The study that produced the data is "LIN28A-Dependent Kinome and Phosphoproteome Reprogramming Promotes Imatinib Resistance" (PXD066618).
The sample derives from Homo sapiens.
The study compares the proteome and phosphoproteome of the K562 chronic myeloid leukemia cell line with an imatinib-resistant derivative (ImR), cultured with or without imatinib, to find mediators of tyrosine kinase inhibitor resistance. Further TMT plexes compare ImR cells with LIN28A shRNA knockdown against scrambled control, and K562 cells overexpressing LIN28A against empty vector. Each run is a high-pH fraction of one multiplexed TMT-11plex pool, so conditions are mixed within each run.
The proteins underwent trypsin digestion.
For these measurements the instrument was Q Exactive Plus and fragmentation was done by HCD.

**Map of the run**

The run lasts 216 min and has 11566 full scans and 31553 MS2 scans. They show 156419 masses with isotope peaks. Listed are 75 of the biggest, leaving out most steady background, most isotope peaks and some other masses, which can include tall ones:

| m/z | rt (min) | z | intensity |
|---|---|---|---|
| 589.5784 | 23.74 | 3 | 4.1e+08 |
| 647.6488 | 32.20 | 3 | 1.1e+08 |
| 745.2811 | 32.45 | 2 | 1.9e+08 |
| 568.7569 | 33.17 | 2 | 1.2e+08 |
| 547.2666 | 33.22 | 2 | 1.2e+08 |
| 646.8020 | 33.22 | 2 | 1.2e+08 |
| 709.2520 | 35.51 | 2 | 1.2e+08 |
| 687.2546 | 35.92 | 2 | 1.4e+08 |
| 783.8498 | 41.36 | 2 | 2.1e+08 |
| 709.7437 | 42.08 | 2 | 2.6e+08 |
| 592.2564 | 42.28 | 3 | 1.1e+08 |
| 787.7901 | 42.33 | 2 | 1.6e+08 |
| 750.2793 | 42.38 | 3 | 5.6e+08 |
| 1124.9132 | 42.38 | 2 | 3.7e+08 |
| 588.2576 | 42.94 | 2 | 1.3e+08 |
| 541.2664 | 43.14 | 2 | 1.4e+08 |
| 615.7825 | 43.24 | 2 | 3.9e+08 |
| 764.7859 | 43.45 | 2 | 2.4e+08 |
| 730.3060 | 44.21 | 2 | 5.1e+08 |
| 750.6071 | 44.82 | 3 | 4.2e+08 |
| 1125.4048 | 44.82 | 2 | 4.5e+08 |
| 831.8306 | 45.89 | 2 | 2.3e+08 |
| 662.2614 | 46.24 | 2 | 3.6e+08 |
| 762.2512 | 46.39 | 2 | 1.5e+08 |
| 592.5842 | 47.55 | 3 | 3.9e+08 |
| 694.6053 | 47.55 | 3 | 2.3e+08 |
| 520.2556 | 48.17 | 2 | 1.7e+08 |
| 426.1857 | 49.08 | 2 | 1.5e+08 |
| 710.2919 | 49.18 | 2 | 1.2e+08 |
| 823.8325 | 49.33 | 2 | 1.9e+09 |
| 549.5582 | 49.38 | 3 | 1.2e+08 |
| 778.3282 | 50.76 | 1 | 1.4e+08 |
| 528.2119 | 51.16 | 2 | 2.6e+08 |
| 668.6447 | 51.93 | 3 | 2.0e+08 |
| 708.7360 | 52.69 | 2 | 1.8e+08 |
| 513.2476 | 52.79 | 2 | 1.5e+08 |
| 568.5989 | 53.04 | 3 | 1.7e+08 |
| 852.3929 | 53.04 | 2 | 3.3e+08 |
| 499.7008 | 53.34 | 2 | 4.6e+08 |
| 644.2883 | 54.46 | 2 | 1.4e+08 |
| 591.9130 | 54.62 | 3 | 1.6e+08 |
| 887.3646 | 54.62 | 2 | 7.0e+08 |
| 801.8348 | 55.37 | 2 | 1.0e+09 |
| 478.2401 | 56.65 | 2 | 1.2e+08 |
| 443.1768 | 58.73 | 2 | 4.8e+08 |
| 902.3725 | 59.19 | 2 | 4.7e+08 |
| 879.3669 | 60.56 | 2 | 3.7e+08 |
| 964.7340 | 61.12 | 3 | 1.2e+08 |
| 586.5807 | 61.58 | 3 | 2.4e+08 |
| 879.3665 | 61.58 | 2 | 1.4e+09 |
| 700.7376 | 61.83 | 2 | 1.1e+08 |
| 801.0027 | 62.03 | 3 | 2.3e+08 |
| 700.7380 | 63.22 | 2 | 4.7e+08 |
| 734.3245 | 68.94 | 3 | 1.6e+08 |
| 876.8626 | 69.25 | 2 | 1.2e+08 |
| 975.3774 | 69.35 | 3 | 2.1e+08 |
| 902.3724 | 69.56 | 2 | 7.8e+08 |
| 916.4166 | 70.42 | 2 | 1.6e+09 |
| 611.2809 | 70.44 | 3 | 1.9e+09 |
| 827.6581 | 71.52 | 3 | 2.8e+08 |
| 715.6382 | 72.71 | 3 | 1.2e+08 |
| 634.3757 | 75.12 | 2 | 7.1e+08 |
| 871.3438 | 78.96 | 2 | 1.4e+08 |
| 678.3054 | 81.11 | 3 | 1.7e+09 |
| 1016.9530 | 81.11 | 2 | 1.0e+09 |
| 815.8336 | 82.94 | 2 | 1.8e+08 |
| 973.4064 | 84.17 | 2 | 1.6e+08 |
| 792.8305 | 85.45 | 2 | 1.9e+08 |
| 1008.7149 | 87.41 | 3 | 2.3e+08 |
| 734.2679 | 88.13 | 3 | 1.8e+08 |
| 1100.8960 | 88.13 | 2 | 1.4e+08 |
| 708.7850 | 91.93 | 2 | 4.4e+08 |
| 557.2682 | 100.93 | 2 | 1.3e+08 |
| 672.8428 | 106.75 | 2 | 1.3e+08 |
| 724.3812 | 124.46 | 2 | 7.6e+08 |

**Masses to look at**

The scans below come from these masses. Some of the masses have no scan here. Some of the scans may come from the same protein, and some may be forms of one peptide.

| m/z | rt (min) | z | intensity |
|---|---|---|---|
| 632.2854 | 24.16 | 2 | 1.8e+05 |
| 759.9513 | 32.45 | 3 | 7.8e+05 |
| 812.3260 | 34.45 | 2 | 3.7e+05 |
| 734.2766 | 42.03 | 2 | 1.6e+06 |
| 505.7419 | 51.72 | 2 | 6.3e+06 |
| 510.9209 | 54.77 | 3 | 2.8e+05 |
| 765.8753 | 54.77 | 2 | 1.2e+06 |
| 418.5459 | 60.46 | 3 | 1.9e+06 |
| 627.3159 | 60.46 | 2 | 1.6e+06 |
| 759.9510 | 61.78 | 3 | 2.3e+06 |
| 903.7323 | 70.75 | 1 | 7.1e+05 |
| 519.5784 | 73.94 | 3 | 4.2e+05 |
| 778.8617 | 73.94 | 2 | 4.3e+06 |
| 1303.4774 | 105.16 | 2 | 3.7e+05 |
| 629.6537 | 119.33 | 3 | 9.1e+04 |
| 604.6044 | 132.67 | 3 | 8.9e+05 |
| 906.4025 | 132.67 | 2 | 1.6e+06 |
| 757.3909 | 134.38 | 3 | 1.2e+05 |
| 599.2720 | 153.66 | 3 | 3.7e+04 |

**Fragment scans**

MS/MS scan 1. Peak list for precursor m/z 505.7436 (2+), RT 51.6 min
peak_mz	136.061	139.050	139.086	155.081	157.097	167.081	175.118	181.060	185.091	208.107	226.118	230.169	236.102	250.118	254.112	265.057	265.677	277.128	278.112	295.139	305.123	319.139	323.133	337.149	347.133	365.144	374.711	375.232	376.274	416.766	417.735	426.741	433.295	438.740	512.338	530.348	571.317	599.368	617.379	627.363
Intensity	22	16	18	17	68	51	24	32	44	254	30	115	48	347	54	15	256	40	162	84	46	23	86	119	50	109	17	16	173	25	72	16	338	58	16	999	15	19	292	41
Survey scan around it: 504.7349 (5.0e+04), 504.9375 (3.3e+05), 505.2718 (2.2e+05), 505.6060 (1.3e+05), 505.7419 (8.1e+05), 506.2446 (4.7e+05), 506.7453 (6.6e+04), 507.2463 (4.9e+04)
Plausible peptides:
* [+42.0106]-SS[+79.9663]PSPGK[+229.1629] (fairly confident)
* [+42.0106]-S[+79.9663]SPSPGK[+229.1629] (doubtful)
Localization is not certain.
From: Ubiquitin-conjugating enzyme E2 H (UBE2H, P62256)
Matched peaks (first sequence): 155.08 = internal PG, 157.10 = internal PS-CO, 167.08 = internal PS-H2O, 185.09 = internal PS, 230.17 = cleaved tag, 265.06 = internal S[+79.9663]P, 376.27 = y1, 433.30 = y2, 512.34 = y3-H2O, 530.35 = y3, 599.37 = y4-H2O, 617.38 = y4

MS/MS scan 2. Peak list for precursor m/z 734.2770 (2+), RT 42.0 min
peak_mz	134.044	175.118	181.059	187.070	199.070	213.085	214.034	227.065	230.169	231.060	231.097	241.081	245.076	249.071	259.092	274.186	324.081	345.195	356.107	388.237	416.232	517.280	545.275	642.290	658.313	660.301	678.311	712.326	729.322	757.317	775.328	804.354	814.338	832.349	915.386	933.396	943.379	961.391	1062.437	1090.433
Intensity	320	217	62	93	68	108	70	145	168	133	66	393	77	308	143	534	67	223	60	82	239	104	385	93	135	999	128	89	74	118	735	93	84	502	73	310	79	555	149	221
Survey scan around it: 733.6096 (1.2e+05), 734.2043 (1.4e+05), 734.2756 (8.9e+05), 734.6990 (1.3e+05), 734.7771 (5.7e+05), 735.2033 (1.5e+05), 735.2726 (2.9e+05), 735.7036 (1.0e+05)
Plausible peptides:
* [+229.1629]-DAEDDGEEEDD (confident)
From: Acidic leucine-rich nuclear phosphoprotein 32 family member E (ANP32E, Q9BTT0)
Matched peaks: 134.04 = y1, 187.07 = internal GE, 227.07 = internal ED-H2O, 230.17 = cleaved tag, 231.06 = y2-H2O, 231.10 = internal EE-CO, 241.08 = internal EE-H2O, 245.08 = internal ED, 249.07 = y2, 259.09 = internal EE, 345.20 = b1, 388.24 = a2, 416.23 = b2, 517.28 = a3, 545.28 = b3, 642.29 = b4-H2O, 660.30 = b4, 757.32 = b5-H2O, 775.33 = b5, 804.35 = a6, 814.34 = b6-H2O, 832.35 = b6, 933.40 = a7, 943.38 = b7-H2O, 961.39 = b7, 1062.44 = a8, 1090.43 = b8

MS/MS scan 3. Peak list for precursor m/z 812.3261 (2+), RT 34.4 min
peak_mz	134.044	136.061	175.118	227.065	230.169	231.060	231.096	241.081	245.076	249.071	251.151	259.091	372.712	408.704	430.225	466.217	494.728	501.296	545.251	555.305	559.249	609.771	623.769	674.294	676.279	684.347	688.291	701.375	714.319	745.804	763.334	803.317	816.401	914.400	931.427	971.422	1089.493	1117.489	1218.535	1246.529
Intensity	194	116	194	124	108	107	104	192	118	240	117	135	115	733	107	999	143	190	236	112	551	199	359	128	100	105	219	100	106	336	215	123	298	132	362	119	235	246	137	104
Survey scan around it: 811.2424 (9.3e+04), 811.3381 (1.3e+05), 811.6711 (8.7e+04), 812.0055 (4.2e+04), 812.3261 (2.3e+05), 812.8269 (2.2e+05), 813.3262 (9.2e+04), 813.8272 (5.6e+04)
Compared with scan 2, this peptide measures about 156.10 Da heavier. Shared peaks include scan 2's y1 and y2. Moved by the same mass: scan 2's b1 to 501.30 (b2 here), b3 to 701.38 (b4 here), b4 to 816.40 (b5 here), b5 to 931.43 (b6 here), b7 to 1117.49 (b8 here).
Plausible peptides:
* [+229.1629]-RDAEDDGEEEDD (confident)
From: Acidic leucine-rich nuclear phosphoprotein 32 family member E (ANP32E, Q9BTT0)
Matched peaks: 134.04 = y1, 227.07 = internal ED-H2O, 230.17 = cleaved tag, 231.06 = y2-H2O, 231.10 = internal EE-CO, 241.08 = internal EE-H2O, 245.08 = internal ED, 249.07 = y2, 259.09 = internal EE, 466.22 = b6^2, 494.73 = b7^2, 501.30 = b2, 555.31 = b3-NH3, 559.25 = b8^2, 623.77 = b9^2, 684.35 = b4-NH3, 688.29 = b10^2, 701.38 = b4, 745.80 = b11^2, 803.32 = precursor-H2O^2, 816.40 = b5, 914.40 = b6-NH3, 931.43 = b6, 971.42 = b7-NH3, 1089.49 = a8, 1117.49 = b8, 1218.54 = a9, 1246.53 = b9

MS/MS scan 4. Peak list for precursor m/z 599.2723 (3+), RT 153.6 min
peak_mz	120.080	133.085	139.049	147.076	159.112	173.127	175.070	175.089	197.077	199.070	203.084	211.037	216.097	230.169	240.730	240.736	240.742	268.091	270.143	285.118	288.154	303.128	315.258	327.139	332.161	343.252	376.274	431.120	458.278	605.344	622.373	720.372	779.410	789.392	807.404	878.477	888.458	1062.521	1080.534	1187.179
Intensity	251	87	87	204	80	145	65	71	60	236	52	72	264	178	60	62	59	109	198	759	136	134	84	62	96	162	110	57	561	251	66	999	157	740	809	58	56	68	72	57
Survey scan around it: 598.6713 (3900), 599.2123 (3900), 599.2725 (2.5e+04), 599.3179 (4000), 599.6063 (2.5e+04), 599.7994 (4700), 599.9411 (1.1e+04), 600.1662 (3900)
Plausible peptides:
* [+229.1629]-IDFDSVSSIMASS[+79.9663]Q (leaning)
* [+229.1629]-IDFDSVSSIMAS[+79.9663]SQ (doubtful)
Localization is not certain.
From: Eukaryotic translation initiation factor 3 subunit K (EIF3K, Q9UBQ5)
Matched peaks (first sequence): 120.08 = F immonium, 147.08 = y1, 175.07 = internal SS, 175.09 = internal MA-CO, 203.08 = internal MA, 216.10 = y2-H3PO4, 230.17 = cleaved tag, 270.14 = internal SSI-H2O, 288.15 = internal SSI, 303.13 = y3-H3PO4, 315.26 = a1, 332.16 = internal SIM, 343.25 = b1, 458.28 = b2, 605.34 = b3, 720.37 = b4, 779.41 = a5, 789.39 = b5-H2O, 807.40 = b5, 888.46 = b6-H2O, 1062.52 = b8-H2O, 1080.53 = b8

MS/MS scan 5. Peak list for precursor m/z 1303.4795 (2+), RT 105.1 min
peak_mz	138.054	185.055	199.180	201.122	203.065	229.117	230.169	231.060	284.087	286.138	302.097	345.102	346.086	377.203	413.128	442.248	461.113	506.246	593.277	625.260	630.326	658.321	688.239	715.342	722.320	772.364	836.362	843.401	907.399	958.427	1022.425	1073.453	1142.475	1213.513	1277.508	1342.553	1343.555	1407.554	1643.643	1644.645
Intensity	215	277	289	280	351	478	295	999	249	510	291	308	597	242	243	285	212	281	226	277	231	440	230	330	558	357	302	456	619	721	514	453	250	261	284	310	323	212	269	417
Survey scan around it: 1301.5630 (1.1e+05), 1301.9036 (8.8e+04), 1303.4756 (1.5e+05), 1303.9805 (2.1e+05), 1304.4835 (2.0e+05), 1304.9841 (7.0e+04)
Plausible peptides:
* [+229.1629]-M[+15.9949]ESEGGAEDS[+79.9663]AEEGDPLDDDVN (tentative)
From: Heterogeneous nuclear ribonucleoprotein C-like 1 (HNRNPCL1, O60812), if the peptide is right
Matched peaks: 230.17 = cleaved tag, 377.20 = b1, 442.25 = b2-CH4SO, 506.25 = b2, 593.28 = b3, 658.32 = b4-CH4SO, 715.34 = b5-CH4SO, 722.32 = b4, 772.36 = b6-CH4SO, 836.36 = b6, 843.40 = b7-CH4SO, 907.40 = b7

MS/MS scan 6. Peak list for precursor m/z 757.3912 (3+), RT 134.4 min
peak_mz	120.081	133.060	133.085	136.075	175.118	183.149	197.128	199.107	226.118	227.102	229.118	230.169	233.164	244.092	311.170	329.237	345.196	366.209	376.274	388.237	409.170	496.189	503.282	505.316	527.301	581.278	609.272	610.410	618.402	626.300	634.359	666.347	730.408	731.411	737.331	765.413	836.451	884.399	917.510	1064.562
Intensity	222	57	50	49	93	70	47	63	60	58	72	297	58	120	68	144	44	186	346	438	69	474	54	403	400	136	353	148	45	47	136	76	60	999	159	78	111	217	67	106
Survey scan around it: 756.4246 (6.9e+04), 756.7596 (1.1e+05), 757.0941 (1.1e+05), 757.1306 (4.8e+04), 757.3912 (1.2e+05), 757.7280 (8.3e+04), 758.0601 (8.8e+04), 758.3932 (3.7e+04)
Plausible peptides:
* [+229.1629]-DC[+47.9847]LQFIDQLSVPEEK[+229.1629] (fairly confident)
From: TBC1 domain family member 23 (TBC1D23, Q9NUY8)
Matched peaks: 120.08 = F immonium, 197.13 = internal VP, 199.11 = internal PE-CO, 227.10 = internal PE, 229.12 = internal ID, 230.17 = cleaved tag, 244.09 = internal DQ, 345.20 = b1, 366.21 = y4^2, 376.27 = y1, 496.19 = b2, 505.32 = y2, 581.28 = a3, 609.27 = b3, 634.36 = y3, 731.41 = y4, 737.33 = b4, 884.40 = b5, 917.51 = y6

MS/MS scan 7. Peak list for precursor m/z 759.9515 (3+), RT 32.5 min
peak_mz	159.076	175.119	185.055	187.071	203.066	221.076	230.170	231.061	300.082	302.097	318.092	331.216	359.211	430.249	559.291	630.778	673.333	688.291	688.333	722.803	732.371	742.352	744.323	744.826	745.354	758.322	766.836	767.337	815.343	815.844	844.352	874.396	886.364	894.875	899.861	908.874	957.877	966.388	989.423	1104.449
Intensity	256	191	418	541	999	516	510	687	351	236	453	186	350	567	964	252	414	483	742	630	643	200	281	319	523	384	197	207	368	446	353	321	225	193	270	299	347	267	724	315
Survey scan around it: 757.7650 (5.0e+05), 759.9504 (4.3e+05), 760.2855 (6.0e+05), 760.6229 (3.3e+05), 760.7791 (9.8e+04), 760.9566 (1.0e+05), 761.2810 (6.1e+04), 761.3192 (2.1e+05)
Plausible peptides:
* [+229.1629]-EAEEGEDDRDS[+79.9663]TNGQDDS (fairly confident)
* [+229.1629]-EAEEGEDDRDST[+79.9663]NGQDDS (doubtful)
Localization is not certain.
From: Heterogeneous nuclear ribonucleoprotein C-like 1 (HNRNPCL1, O60812)
Matched peaks (first sequence): 159.08 = internal EG-CO, 187.07 = internal EG, 203.07 = y2-H2O, 221.08 = y2, 230.17 = cleaved tag, 231.06 = internal DD, 302.10 = internal GED, 318.09 = y3-H2O, 331.22 = a1, 359.21 = b1, 430.25 = b2, 559.29 = b3, 630.78 = b9^2, 688.29 = b10^2, 688.33 = b4, 722.80 = b11-H3PO4^2, 745.35 = b5, 874.40 = b6, 989.42 = b7, 1104.45 = b8

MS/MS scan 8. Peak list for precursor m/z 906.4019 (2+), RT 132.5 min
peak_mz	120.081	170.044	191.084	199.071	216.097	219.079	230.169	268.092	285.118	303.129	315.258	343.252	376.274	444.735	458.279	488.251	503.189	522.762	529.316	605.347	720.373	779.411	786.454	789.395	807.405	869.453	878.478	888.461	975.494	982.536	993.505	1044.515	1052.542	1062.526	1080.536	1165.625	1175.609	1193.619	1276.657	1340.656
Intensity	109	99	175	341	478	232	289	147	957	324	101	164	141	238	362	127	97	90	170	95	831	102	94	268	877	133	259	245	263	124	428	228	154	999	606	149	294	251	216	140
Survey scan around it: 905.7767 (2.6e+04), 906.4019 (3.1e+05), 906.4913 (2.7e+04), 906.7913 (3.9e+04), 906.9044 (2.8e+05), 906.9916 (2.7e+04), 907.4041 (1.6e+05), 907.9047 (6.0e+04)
Plausible peptides:
* [+229.1629]-IDFDSVSSIM[+15.9949]ASS[+79.9663]Q (fairly confident)
* [+229.1629]-IDFDSVSSIM[+15.9949]AS[+79.9663]SQ (doubtful)
Localization is not certain.
From: Eukaryotic translation initiation factor 3 subunit K (EIF3K, Q9UBQ5)
Matched peaks (first sequence): 120.08 = F immonium, 191.08 = internal M[+15.9949]A-CO, 216.10 = y2-H3PO4, 219.08 = internal M[+15.9949]A, 230.17 = cleaved tag, 303.13 = y3-H3PO4, 315.26 = a1, 343.25 = b1, 458.28 = b2, 605.35 = b3, 720.37 = b4, 779.41 = a5, 789.40 = b5-H2O, 807.41 = b5, 888.46 = b6-H2O, 975.49 = b7-H2O, 993.51 = b7, 1052.54 = a8, 1062.53 = b8-H2O, 1080.54 = b8, 1165.63 = a9, 1175.61 = b9-H2O, 1193.62 = b9, 1276.66 = b10-CH4SO, 1340.66 = b10

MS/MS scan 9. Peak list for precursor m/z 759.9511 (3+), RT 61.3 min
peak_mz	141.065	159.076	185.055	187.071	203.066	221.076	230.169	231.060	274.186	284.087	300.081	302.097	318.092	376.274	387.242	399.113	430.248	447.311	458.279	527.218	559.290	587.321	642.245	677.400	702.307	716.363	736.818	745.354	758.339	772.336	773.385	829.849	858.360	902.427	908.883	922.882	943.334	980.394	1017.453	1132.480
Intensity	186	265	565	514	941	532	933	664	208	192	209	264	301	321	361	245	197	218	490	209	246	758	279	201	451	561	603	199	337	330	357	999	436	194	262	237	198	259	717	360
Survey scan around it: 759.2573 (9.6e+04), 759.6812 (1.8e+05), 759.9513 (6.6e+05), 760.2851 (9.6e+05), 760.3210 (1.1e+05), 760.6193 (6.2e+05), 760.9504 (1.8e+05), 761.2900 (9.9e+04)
Same precursor as scan 7, but 29 min later. Shared peaks include that scan's b2, b3, b5 and y2.
Plausible peptides:
* [+229.1629]-EAEEGEDDRDS[+79.9663]TNGQDDS (tentative)
* [+229.1629]-EAEEGEDDRDST[+79.9663]NGQDDS (doubtful)
Localization is not certain.
From: Heterogeneous nuclear ribonucleoprotein C-like 1 (HNRNPCL1, O60812)
Matched peaks (first sequence): 203.07 = y2-H2O, 221.08 = y2, 230.17 = cleaved tag, 318.09 = y3-H2O, 430.25 = b2, 559.29 = b3, 745.35 = b5, 922.88 = b15-H3PO4^2, 980.39 = b16-H3PO4^2

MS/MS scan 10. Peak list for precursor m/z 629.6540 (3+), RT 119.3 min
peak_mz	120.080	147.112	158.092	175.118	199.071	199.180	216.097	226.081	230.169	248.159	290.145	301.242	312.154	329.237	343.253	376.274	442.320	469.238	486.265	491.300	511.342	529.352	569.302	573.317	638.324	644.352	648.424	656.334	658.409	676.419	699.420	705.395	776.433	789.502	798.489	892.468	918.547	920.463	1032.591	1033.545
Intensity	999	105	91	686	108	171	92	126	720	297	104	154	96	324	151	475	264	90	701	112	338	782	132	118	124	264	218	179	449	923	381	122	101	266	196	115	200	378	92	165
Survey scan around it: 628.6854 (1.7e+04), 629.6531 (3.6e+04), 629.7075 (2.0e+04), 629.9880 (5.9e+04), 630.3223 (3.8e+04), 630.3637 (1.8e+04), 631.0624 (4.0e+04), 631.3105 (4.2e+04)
Plausible peptides:
* [+229.1629]-VISFIENTST[+79.9663]PVDR (fairly confident)
* [+229.1629]-VISFIENTS[+79.9663]TPVDR (doubtful)
Localization is not certain.
From: TBC1 domain family member 23 (TBC1D23, Q9NUY8)
Matched peaks (first sequence): 120.08 = F immonium, 158.09 = y1-NH3, 175.12 = y1, 216.10 = internal NT, 230.17 = cleaved tag, 290.15 = y2, 301.24 = a1, 312.15 = internal PVD, 329.24 = b1, 442.32 = b2, 469.24 = y4-NH3, 486.27 = y4, 511.34 = b3-H2O, 529.35 = b3, 569.30 = y5-H3PO4, 648.42 = a4, 656.33 = y6-H3PO4, 658.41 = b4-H2O, 676.42 = b4, 789.50 = b5, 918.55 = b6, 1032.59 = b7

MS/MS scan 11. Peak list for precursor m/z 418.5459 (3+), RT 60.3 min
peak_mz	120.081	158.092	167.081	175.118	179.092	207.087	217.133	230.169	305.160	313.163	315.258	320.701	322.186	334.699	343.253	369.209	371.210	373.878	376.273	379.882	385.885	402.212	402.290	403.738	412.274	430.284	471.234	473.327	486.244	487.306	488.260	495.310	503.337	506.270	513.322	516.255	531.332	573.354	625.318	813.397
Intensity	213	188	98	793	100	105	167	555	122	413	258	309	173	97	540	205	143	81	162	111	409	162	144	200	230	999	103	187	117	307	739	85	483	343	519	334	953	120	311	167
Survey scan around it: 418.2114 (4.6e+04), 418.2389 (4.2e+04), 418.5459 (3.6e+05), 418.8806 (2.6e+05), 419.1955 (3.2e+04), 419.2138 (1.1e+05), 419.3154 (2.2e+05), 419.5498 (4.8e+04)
Plausible peptides:
* [+229.1629]-LSTHS[+79.9663]PFR (confident)
From: Protein 4.1 (EPB41, P11171)
Matched peaks: 120.08 = F immonium, 158.09 = y1-NH3, 175.12 = y1, 230.17 = cleaved tag, 305.16 = y2-NH3, 313.16 = y5-H3PO4^2, 315.26 = a1, 322.19 = y2, 334.70 = b4^2, 343.25 = b1, 369.21 = b5-H3PO4^2, 385.89 = precursor-H3PO4^3, 402.21 = y3-NH3, 402.29 = a2, 412.27 = b2-H2O, 430.28 = b2, 488.26 = y4-H3PO4, 503.34 = a3, 513.32 = b3-H2O, 531.33 = b3, 625.32 = y5-H3PO4, 813.40 = y7-H3PO4

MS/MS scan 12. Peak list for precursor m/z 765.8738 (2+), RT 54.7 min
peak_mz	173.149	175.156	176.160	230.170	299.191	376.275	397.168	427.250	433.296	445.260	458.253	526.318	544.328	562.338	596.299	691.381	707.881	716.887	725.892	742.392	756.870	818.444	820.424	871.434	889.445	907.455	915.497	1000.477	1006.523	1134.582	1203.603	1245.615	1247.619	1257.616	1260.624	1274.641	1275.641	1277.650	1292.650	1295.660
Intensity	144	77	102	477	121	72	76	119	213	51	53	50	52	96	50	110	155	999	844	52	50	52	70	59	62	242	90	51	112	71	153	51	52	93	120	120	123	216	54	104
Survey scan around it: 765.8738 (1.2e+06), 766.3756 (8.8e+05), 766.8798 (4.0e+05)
Plausible peptides:
* [+229.1629]-S[+79.9663]QVSEEEGK[+229.1629] (confident)
From: Protein 4.1 (EPB41, P11171)
Matched peaks: 230.17 = cleaved tag, 376.28 = y1, 397.17 = b1, 427.25 = b2-H3PO4, 433.30 = y2, 526.32 = b3-H3PO4, 544.33 = y3-H2O, 562.34 = y3, 596.30 = a3, 691.38 = y4, 716.89 = precursor-H3PO4^2, 742.39 = b5-H3PO4, 756.87 = precursor-H2O^2, 820.42 = y5, 871.43 = b6-H3PO4, 889.45 = y6-H2O, 907.46 = y6, 1000.48 = b7-H3PO4, 1006.52 = y7, 1134.58 = y8

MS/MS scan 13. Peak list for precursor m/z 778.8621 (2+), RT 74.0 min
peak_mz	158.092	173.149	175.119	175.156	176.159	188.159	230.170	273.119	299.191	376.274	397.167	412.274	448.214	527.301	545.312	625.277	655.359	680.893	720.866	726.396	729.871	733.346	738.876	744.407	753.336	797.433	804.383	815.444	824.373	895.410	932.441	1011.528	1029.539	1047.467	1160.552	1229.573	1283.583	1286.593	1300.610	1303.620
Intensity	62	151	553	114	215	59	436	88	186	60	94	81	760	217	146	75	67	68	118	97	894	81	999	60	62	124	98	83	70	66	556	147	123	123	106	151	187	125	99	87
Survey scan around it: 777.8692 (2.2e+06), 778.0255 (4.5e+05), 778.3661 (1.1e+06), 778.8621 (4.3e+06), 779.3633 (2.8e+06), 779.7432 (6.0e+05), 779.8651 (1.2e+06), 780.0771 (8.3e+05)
Plausible peptides:
* [+229.1629]-S[+79.9663]LDGAAAVDSADR (confident)
From: Protein 4.1 (EPB41, P11171)
Matched peaks: 158.09 = y1-NH3, 175.12 = y1, 230.17 = cleaved tag, 273.12 = y2-NH3, 397.17 = b1, 412.27 = b2-H3PO4, 448.21 = y4, 527.30 = b3-H3PO4, 625.28 = b3, 655.36 = b5-H3PO4, 726.40 = b6-H3PO4, 729.87 = precursor-H3PO4^2, 733.35 = y7, 753.34 = b5, 797.43 = b7-H3PO4, 804.38 = y8, 824.37 = b6, 895.41 = b7, 932.44 = y10, 1011.53 = b9-H3PO4, 1047.47 = y11, 1160.55 = y12

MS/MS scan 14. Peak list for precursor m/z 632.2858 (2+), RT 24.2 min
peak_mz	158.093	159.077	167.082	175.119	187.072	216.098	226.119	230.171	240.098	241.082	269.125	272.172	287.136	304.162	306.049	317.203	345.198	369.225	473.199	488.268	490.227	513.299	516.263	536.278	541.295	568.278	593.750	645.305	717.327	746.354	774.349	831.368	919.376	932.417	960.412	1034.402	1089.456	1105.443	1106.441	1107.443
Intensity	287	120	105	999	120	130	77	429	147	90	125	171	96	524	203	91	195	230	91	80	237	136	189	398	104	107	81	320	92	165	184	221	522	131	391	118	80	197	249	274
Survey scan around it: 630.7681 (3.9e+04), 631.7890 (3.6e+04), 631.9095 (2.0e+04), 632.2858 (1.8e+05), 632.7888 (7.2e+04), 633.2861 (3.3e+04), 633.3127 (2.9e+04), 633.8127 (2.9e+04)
Plausible peptides:
* [+229.1629]-N[+0.9840]GNEEGEER (confident)
From: BOS complex subunit NOMO1 (NOMO1, Q15155) (or a close relative)
Matched peaks: 158.09 = y1-NH3, 159.08 = internal EG-CO, 175.12 = y1, 187.07 = internal EG, 230.17 = cleaved tag, 287.14 = y2-NH3, 304.16 = y2, 317.20 = a1, 345.20 = b1, 473.20 = y4-NH3, 488.27 = a3, 490.23 = y4, 516.26 = b3, 645.31 = b4, 746.35 = a5, 774.35 = b5, 831.37 = b6, 919.38 = y8, 932.42 = a7, 960.41 = b7, 1089.46 = b8

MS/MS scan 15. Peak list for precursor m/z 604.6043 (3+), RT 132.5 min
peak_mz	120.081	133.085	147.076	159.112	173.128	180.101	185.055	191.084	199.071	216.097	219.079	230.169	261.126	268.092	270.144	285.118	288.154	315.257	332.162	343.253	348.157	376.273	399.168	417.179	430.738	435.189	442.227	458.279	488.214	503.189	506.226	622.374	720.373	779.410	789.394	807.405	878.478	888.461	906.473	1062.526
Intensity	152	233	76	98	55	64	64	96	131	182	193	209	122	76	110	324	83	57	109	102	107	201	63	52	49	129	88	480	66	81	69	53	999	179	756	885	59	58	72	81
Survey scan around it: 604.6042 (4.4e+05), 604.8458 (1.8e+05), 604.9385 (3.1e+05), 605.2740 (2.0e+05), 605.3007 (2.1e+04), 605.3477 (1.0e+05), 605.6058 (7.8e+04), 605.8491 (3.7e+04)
Plausible peptides:
* [+229.1629]-IDFDSVSSIM[+15.9949]ASS[+79.9663]Q (tentative)
* [+229.1629]-IDFDSVS[+79.9663]SIM[+15.9949]ASSQ (doubtful)
* [+229.1629]-IDFDSVSS[+79.9663]IM[+15.9949]ASSQ (doubtful)
* [+229.1629]-IDFDSVSSIM[+15.9949]AS[+79.9663]SQ (doubtful)
Localization is not certain.
From: Eukaryotic translation initiation factor 3 subunit K (EIF3K, Q9UBQ5)
Matched peaks (first sequence): 120.08 = F immonium, 147.08 = y1, 191.08 = internal M[+15.9949]A-CO, 216.10 = y2-H3PO4, 219.08 = internal M[+15.9949]A, 230.17 = cleaved tag, 261.13 = internal IM[+15.9949], 270.14 = internal SSI-H2O, 288.15 = internal SSI, 315.26 = a1, 332.16 = internal IM[+15.9949]A, 343.25 = b1, 348.16 = internal SIM[+15.9949], 435.19 = internal SSIM[+15.9949], 458.28 = b2, 720.37 = b4, 779.41 = a5, 789.39 = b5-H2O, 807.41 = b5, 878.48 = a6, 888.46 = b6-H2O, 906.47 = b6, 1062.53 = b8-H2O

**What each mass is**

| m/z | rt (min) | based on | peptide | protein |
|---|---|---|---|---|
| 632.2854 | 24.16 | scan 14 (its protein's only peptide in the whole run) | [+229.1629]-N[+0.9840]GNEEGEER | NOMO1 (or a close relative) (rests on one peptide) |
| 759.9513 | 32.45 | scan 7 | [+229.1629]-EAEEGEDDRDS[+79.9663]TNGQDDS (site uncertain) | HNRNPCL1 |
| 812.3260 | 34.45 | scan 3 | [+229.1629]-RDAEDDGEEEDD | ANP32E |
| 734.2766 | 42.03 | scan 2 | [+229.1629]-DAEDDGEEEDD | ANP32E |
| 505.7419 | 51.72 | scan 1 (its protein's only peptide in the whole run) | [+42.0106]-SS[+79.9663]PSPGK[+229.1629] (site uncertain) | UBE2H (rests on one peptide) |
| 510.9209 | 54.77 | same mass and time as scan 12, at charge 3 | [+229.1629]-S[+79.9663]QVSEEEGK[+229.1629] | EPB41 |
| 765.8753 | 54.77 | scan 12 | [+229.1629]-S[+79.9663]QVSEEEGK[+229.1629] | EPB41 |
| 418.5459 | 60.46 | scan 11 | [+229.1629]-LSTHS[+79.9663]PFR | EPB41 |
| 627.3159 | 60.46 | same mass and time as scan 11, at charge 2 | [+229.1629]-LSTHS[+79.9663]PFR | EPB41 |
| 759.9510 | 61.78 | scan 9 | [+229.1629]-EAEEGEDDRDS[+79.9663]TNGQDDS (site uncertain) | HNRNPCL1 |
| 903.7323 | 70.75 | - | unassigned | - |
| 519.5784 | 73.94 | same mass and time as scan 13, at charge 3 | [+229.1629]-S[+79.9663]LDGAAAVDSADR | EPB41 |
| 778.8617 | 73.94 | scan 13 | [+229.1629]-S[+79.9663]LDGAAAVDSADR | EPB41 |
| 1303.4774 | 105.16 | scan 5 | [+229.1629]-M[+15.9949]ESEGGAEDS[+79.9663]AEEGDPLDDDVN (uncertain) | HNRNPCL1, if the peptide is right |
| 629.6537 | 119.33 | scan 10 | [+229.1629]-VISFIENTST[+79.9663]PVDR (site uncertain) | TBC1D23 |
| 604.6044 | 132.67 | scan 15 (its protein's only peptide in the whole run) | [+229.1629]-IDFDSVSSIM[+15.9949]ASS[+79.9663]Q (site uncertain) | EIF3K (rests on one peptide) |
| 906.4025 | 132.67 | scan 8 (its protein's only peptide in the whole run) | [+229.1629]-IDFDSVSSIM[+15.9949]ASS[+79.9663]Q (site uncertain) | EIF3K (rests on one peptide) |
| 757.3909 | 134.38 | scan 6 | [+229.1629]-DC[+47.9847]LQFIDQLSVPEEK[+229.1629] | TBC1D23 |
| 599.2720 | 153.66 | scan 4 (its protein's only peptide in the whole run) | [+229.1629]-IDFDSVSSIMASS[+79.9663]Q (site uncertain) | EIF3K (rests on one peptide) |

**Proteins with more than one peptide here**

- Scans 2 and 3: 2 peptides of Acidic leucine-rich nuclear phosphoprotein 32 family member E (ANP32E, Q9BTT0). These scans cover residues 257-268 of its 268 residues.
- Scans 6 and 10: 2 peptides of TBC1 domain family member 23 (TBC1D23, Q9NUY8). These scans cover residues 85-99 and 505-518 of its 699 residues.
- Scans 11, 12 and 13: 3 peptides of Protein 4.1 (EPB41, P11171). These scans cover residues 92-100, 542-554 and 708-715 of its 864 residues.